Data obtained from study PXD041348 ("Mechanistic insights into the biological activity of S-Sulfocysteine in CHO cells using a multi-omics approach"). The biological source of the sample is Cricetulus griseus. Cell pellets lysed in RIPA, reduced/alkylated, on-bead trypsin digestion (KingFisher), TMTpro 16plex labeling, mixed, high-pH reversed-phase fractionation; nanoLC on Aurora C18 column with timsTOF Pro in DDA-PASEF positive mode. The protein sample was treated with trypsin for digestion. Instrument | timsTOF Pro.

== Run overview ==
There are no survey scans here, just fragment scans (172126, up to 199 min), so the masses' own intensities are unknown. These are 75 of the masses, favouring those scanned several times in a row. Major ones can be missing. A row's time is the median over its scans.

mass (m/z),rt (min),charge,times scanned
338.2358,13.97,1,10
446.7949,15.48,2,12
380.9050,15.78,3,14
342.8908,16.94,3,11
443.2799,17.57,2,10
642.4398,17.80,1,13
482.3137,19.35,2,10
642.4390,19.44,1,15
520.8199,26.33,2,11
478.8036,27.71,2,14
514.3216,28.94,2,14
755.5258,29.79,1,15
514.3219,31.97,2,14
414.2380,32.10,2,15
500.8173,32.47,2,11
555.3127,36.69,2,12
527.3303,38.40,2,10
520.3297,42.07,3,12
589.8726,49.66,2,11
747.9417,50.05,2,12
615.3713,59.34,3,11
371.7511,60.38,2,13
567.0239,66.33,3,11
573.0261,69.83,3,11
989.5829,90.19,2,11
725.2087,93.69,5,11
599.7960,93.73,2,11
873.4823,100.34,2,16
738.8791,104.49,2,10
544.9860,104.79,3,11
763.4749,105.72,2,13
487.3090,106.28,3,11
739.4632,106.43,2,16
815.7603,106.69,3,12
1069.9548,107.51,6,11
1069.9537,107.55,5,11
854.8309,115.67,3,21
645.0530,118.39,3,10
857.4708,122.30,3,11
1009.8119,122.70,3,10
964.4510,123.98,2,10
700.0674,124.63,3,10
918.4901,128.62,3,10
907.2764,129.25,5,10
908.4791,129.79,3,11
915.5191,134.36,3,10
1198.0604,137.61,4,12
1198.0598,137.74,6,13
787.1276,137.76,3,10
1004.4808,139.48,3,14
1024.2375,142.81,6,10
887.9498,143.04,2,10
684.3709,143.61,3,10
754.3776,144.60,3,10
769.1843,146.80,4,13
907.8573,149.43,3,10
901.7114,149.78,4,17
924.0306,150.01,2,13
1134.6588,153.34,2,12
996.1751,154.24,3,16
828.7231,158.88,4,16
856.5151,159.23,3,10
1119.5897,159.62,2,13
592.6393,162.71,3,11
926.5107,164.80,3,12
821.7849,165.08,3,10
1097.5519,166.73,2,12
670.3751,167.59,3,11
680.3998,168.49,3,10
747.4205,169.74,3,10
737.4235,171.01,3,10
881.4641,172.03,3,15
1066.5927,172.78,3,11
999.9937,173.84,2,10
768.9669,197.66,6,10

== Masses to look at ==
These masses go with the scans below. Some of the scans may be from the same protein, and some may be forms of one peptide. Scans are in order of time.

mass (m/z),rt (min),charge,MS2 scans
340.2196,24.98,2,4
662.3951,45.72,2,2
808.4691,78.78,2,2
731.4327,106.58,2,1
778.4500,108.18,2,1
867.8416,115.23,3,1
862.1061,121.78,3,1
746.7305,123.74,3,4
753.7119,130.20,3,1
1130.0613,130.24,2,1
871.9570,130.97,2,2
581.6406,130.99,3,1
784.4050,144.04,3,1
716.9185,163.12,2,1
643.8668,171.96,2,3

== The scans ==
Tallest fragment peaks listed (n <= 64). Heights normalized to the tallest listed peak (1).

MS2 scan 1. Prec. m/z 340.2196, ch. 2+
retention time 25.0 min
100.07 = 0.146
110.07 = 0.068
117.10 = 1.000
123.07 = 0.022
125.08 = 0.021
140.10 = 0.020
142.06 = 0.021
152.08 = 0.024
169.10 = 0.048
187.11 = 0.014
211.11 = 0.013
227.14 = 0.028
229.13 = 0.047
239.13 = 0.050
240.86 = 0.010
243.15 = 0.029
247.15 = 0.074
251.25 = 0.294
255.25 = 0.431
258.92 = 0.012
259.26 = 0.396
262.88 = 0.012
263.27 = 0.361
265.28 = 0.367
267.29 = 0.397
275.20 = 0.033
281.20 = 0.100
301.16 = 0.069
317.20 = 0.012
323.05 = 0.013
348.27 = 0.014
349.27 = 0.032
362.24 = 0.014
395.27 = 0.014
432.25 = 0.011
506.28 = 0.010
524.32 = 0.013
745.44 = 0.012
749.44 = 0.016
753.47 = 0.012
Proposed peptides: no confident match

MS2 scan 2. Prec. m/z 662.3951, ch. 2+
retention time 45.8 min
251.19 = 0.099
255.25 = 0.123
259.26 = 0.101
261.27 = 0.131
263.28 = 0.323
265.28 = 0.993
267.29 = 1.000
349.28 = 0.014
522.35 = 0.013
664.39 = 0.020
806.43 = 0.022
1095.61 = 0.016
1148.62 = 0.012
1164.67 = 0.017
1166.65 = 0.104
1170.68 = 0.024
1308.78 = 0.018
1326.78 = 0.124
Proposed peptides: none found

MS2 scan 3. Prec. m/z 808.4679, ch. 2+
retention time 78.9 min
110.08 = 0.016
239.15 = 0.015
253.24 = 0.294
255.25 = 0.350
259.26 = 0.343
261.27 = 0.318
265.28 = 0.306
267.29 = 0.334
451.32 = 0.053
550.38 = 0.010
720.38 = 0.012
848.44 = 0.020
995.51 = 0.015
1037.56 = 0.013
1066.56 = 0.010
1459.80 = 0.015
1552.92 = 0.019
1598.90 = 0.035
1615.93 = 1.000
Proposed peptides:
#1 (tmtpro)-ETGQQFAVK(tmtpro) 90%
Assignments:
451.32	y1
550.38	y2
720.38	b4
848.44	b5
995.51	b6
1066.56	b7
1615.93	p

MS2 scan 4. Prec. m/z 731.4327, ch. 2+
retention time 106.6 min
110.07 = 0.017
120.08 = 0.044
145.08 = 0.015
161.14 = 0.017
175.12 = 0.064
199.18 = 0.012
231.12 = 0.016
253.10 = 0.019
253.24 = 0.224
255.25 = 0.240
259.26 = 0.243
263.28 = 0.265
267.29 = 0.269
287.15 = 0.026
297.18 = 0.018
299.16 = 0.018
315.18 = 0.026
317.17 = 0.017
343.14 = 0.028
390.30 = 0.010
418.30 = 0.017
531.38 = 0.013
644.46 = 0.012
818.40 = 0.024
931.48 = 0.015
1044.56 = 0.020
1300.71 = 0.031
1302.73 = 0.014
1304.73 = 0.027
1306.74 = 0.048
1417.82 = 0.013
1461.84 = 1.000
Proposed peptides:
#1 (tmtpro)-ILIGNEELTR 90%
Assignments:
175.12	y1
818.40	y7
931.48	y8
1044.56	y9
418.30	b1
531.38	b2
644.46	b3
390.30	a1

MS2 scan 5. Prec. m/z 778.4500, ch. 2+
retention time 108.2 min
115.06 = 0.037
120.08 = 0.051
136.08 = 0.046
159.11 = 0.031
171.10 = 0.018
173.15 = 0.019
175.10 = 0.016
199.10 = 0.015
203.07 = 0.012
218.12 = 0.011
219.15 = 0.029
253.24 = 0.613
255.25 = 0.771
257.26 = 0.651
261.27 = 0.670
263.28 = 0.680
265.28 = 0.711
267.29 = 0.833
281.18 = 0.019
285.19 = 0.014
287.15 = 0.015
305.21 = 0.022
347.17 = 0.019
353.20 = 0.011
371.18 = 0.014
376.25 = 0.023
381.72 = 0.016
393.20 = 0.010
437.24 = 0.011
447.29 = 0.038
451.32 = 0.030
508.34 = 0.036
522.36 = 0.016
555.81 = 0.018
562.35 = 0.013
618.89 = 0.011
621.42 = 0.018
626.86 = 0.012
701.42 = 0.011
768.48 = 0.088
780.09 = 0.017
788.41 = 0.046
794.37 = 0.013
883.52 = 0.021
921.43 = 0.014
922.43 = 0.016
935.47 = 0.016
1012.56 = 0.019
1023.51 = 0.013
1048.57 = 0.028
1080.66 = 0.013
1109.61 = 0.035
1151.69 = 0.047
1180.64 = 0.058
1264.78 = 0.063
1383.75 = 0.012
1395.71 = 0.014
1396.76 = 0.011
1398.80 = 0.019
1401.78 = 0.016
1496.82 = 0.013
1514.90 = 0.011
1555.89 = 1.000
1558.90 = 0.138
Proposed peptides:
#1 (tmtpro)-AAPEDFLGK(tmtpro) 90%
Assignments:
451.32	y1
508.34	y2
621.42	y3
768.48	y4
883.52	y5
1012.56	y6
1109.61	y7
1180.64	y8
376.25	b1
447.29	b2
788.41	b5
935.47	b6
1048.57	b7
1555.89	p
120.08	imm(F)
305.21	tag ion

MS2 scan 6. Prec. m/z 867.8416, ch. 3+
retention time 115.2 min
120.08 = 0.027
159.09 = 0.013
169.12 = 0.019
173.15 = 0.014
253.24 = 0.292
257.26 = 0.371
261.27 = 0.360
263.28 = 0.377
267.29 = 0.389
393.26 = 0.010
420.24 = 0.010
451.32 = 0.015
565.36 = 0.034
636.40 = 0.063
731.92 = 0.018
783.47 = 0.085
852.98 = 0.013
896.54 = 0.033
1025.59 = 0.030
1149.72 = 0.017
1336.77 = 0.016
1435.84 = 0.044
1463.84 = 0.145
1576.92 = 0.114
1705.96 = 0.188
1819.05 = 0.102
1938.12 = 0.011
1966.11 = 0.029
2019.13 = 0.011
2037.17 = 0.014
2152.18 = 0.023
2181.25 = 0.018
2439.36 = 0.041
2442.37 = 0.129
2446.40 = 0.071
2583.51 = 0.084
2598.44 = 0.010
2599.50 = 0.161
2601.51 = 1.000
Proposed peptides:
#1 (tmtpro)-DK(tmtpro)PVTGEQIELFANK(tmtpro) 99%
Assignments:
451.32	y1
565.36	y2
636.40	y3
783.47	y4
896.54	y5
1025.59	y6
420.24	b1
1149.72	b5
1463.84	b8
1576.92	b9
1705.96	b10
1819.05	b11
1966.11	b12
2037.17	b13
2019.13	b13-H2O
1435.84	a8
1938.12	a12
2601.51	p
120.08	imm(F)

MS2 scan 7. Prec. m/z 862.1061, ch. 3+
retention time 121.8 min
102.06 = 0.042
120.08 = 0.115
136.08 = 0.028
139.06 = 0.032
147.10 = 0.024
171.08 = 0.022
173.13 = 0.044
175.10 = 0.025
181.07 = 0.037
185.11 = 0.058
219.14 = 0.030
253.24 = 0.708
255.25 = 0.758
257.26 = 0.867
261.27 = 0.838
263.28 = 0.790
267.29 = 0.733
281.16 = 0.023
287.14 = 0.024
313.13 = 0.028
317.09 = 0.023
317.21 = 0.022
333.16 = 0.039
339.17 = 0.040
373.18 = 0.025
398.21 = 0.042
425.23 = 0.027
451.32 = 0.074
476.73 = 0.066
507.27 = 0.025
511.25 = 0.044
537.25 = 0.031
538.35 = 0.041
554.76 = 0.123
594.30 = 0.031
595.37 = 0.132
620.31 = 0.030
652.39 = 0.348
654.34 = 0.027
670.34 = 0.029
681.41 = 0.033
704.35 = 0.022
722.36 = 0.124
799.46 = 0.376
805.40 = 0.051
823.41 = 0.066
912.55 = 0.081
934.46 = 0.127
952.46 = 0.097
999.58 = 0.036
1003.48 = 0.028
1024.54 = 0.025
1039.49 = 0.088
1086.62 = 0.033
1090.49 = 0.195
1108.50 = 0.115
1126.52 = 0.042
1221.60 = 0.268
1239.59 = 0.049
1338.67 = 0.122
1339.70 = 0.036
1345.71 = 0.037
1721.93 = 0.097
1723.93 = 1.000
Proposed peptides:
#1 (tmtpro)-SDSQTESSLVC(cam)SSLFGGSK(tmtpro) 99%
Assignments:
451.32	y1
538.35	y2
595.37	y3
652.39	y4
799.46	y5
912.55	y6
999.58	y7
1086.62	y8
1345.71	y10
507.27	b2
594.30	b3
722.36	b4
823.41	b5
952.46	b6
1039.49	b7
1126.52	b8
1239.59	b9
1338.67	b10
704.35	b4-H2O
805.40	b5-H2O
1108.50	b8-H2O
1221.60	b9-H2O
120.08	imm(F)

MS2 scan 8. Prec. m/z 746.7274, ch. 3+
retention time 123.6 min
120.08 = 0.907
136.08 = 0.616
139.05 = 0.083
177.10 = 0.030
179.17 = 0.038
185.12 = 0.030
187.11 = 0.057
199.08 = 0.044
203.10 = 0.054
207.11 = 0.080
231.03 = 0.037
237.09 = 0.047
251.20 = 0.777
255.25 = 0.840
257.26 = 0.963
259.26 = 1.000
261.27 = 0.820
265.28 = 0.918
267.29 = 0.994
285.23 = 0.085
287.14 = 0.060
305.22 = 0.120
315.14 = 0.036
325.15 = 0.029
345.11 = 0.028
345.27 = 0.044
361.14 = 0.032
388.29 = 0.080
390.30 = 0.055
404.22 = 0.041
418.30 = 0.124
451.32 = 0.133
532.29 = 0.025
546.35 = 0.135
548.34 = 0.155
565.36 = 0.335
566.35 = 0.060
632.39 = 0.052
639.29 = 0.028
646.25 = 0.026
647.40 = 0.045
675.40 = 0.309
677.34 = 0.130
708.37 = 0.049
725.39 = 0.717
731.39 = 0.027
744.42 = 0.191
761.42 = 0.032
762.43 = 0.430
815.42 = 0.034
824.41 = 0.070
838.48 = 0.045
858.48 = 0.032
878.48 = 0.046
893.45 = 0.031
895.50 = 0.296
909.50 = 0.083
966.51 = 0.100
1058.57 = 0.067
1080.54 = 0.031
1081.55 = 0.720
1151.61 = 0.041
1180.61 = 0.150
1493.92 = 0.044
Proposed peptides:
#1 (tmtpro)-IQESFGDVYGIC(cam)NK(tmtpro) 99%
Assignments:
451.32	y1
565.36	y2
725.39	y3
838.48	y4
895.50	y5
1058.57	y6
418.30	b1
546.35	b2
675.40	b3
762.43	b4
909.50	b5
966.51	b6
1081.55	b7
1180.61	b8
548.34	y2-NH3
708.37	y3-NH3
878.48	y5-NH3
744.42	b4-H2O
390.30	a1
647.40	a3
120.08	imm(F)
136.08	imm(Y)

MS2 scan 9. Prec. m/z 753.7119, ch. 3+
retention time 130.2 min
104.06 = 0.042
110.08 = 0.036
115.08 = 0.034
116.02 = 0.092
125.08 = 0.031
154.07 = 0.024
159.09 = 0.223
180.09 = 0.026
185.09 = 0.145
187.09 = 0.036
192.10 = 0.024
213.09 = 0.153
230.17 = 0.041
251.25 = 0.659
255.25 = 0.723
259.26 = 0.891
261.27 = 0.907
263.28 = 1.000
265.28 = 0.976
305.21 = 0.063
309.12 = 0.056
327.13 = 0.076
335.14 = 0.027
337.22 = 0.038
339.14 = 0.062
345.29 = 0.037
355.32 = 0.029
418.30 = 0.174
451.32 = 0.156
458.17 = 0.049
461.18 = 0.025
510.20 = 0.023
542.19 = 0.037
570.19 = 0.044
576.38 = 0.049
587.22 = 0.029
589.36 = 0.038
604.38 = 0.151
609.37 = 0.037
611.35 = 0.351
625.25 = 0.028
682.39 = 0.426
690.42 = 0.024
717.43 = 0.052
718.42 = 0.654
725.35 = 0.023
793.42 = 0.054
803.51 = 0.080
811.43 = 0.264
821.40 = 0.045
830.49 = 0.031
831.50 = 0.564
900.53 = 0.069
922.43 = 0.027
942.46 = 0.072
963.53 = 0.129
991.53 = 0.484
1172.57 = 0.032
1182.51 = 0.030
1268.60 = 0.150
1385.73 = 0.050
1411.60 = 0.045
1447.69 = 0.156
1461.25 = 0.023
Proposed peptides:
#1 (tmtpro)-LWNLC(cam)PDNMEAC(cam)K(tmtpro) 99%
Assignments:
451.32	y1
611.35	y2
682.39	y3
811.43	y4
1268.60	y8
418.30	b1
604.38	b2
718.42	b3
831.50	b4
991.53	b5
793.42	y4-H2O
1411.60	y9-NH3
576.38	a2
690.42	a3
803.51	a4
963.53	a5
327.13	int. PDN
458.17	int. PDNM
159.09	imm(W)
305.21	tag ion

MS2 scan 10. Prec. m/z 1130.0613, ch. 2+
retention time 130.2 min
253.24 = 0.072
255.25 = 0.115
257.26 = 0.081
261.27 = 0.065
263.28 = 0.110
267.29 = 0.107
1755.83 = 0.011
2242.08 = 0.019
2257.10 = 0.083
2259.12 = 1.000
Proposed peptides:
#1 (tmtpro)-LWNLC(cam)PDNMEAC(cam)K(tmtpro) 60%
#2 something unlisted 40%
Assignments:
2259.12	p

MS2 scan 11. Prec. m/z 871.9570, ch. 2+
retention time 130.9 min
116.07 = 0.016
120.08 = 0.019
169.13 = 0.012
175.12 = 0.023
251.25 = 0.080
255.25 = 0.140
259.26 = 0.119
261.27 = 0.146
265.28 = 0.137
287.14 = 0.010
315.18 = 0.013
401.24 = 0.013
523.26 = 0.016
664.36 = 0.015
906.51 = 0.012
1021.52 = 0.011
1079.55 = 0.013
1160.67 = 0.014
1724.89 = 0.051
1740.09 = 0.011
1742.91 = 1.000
Proposed peptides:
#1 (tmtpro)-LMDLQLSDSNFR 90%
Assignments:
175.12	y1
523.26	y4
1079.55	y9
664.36	b3
1742.91	p
120.08	imm(F)

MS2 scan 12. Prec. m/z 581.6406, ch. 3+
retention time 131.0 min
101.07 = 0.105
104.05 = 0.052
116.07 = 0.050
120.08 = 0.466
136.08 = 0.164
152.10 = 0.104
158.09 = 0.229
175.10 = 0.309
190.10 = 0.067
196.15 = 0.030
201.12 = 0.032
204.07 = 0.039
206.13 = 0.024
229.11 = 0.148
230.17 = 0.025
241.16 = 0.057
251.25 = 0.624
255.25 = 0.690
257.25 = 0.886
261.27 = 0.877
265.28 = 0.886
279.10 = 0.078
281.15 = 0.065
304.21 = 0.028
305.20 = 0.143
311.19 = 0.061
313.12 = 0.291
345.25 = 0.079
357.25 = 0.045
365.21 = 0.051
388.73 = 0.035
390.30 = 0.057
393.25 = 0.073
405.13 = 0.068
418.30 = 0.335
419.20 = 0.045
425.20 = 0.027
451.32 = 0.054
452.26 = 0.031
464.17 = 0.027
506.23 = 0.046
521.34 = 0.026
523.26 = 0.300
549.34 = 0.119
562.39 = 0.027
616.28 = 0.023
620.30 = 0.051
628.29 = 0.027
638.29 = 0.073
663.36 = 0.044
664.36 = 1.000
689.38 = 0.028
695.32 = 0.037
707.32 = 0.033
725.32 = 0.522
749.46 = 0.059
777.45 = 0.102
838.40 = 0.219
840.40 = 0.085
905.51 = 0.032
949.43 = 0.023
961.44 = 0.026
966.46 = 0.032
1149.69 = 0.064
Proposed peptides:
#1 (tmtpro)-LMDLQLSDSNFR 99%
Assignments:
523.26	y4
638.29	y5
725.32	y6
838.40	y7
966.46	y8
418.30	b1
549.34	b2
664.36	b3
777.45	b4
905.51	b5
158.09	y1-NH3
419.20	y3-NH3
707.32	y6-H2O
949.43	y8-NH3
390.30	a1
521.34	a2
749.46	a4
464.17	int. DSNF
104.05	imm(M)
120.08	imm(F)

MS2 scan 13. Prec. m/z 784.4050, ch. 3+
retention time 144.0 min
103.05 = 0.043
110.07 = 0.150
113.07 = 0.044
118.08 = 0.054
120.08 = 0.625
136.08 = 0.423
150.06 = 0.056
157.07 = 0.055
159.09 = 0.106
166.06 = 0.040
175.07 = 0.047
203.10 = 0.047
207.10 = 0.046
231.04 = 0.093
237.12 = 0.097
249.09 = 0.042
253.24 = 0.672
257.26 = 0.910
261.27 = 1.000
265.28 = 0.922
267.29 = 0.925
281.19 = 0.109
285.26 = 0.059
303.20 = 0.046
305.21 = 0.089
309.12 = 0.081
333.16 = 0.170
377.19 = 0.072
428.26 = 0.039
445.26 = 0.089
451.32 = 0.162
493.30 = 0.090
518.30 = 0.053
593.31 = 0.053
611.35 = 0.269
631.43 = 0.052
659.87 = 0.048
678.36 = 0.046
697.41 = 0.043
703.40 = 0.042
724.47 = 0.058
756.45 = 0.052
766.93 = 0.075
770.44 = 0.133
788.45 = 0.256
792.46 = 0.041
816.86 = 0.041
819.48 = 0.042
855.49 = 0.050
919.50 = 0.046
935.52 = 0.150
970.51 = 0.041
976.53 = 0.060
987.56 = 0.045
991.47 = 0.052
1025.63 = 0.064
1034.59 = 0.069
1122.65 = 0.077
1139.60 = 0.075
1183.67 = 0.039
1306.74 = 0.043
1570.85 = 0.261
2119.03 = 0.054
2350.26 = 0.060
Proposed peptides:
#1 (tmtpro)-TSPPTFVSEMDMLC(cam)K(tmtpro) 98%
Assignments:
451.32	y1
611.35	y2
855.49	y4
970.51	y5
493.30	b2
788.45	b5
935.52	b6
1034.59	b7
770.44	b5-H2O
120.08	imm(F)
305.21	tag ion

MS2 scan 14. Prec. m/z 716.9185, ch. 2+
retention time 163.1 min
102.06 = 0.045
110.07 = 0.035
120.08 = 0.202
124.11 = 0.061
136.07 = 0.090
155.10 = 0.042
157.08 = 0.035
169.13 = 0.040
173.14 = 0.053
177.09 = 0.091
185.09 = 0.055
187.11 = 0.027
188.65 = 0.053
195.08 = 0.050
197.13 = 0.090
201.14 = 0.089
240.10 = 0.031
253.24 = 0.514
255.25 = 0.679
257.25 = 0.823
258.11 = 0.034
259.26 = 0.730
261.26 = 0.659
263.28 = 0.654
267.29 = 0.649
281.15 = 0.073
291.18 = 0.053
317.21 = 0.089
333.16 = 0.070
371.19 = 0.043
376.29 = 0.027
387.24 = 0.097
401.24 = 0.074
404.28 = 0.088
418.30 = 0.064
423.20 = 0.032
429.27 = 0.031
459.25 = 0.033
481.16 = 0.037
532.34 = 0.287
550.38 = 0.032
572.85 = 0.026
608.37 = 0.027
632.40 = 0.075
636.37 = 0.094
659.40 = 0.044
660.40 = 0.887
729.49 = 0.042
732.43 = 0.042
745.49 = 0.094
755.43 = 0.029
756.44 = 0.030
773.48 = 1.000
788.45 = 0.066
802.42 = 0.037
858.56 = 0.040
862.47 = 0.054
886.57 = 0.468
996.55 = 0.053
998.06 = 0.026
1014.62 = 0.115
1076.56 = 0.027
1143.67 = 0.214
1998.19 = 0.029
Proposed peptides:
#1 (tmtpro)-VQQLLQEISA 99%
Assignments:
404.28	b1
532.34	b2
660.40	b3
773.48	b4
886.57	b5
1014.62	b6
1143.67	b7
755.43	y7-H2O
376.29	a1
632.40	a3
745.49	a4
371.19	int. LQE

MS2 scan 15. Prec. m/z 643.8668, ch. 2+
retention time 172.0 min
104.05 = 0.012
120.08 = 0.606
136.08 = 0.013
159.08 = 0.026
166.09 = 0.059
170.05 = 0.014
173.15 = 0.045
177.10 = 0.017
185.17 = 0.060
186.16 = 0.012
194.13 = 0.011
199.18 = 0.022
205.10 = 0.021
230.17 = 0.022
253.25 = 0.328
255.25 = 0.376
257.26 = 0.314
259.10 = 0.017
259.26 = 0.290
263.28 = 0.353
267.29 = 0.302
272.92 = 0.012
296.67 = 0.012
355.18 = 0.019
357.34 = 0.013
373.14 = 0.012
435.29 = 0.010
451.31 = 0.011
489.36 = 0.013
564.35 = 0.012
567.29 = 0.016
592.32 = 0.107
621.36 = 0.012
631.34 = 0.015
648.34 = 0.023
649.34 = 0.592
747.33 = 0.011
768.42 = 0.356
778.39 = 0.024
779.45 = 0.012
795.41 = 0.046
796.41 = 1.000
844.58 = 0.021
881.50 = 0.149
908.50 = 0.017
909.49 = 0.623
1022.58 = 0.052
Proposed peptides:
#1 (tmtpro)-TGEGFLLVF 99%
Assignments:
166.09	y1
592.32	b3
649.34	b4
796.41	b5
909.49	b6
1022.58	b7
631.34	b4-H2O
778.39	b5-H2O
768.42	a5
881.50	a6
120.08	imm(F)

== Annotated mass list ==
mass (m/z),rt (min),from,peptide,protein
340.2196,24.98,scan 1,unlabelled,-
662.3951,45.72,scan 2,unlabelled,-
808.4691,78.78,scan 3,(tmtpro)-ETGQQFAVK(tmtpro),Cask
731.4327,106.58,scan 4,(tmtpro)-ILIGNEELTR,THO complex subunit 1 (A0A061IE71)
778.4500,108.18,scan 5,(tmtpro)-AAPEDFLGK(tmtpro),THO complex subunit 1 (A0A061IE71)
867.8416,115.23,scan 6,(tmtpro)-DK(tmtpro)PVTGEQIELFANK(tmtpro),THO complex subunit 1 (A0A061IE71)
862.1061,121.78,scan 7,(tmtpro)-SDSQTESSLVC(cam)SSLFGGSK(tmtpro),Beta/gamma crystallin domain-containing protein 3 (G3I0L2)
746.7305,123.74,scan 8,(tmtpro)-IQESFGDVYGIC(cam)NK(tmtpro),Atp2b1
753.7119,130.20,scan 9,(tmtpro)-LWNLC(cam)PDNMEAC(cam)K(tmtpro),THO complex subunit 1 (A0A061IE71)
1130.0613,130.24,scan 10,(tmtpro)-LWNLC(cam)PDNMEAC(cam)K(tmtpro) (uncertain),"THO complex subunit 1 (A0A061IE71), if the peptide is right"
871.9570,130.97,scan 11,(tmtpro)-LMDLQLSDSNFR,THO complex subunit 1 (A0A061IE71)
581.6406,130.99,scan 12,(tmtpro)-LMDLQLSDSNFR,THO complex subunit 1 (A0A061IE71)
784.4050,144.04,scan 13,(tmtpro)-TSPPTFVSEMDMLC(cam)K(tmtpro),Beta/gamma crystallin domain-containing protein 3 (G3I0L2)
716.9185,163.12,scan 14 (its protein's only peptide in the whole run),(tmtpro)-VQQLLQEISA,Irak4 (rests on one peptide)
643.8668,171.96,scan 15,(tmtpro)-TGEGFLLVF,Rras2

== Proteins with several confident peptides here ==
- Scans 4, 5, 6, 9, 11 and 12: 5 peptides of THO complex subunit 1 (H671_2g6398, A0A061IE71). These scans cover residues 328-339, 438-446, 452-474 and 589-603 of its 680 residues. Scan 10 may belong here too.
- Scans 7 and 13: 2 peptides of Beta/gamma crystallin domain-containing protein 3 (I79_016900, G3I0L2). These scans cover residues 330-348 and 611-625 of its 2887 residues.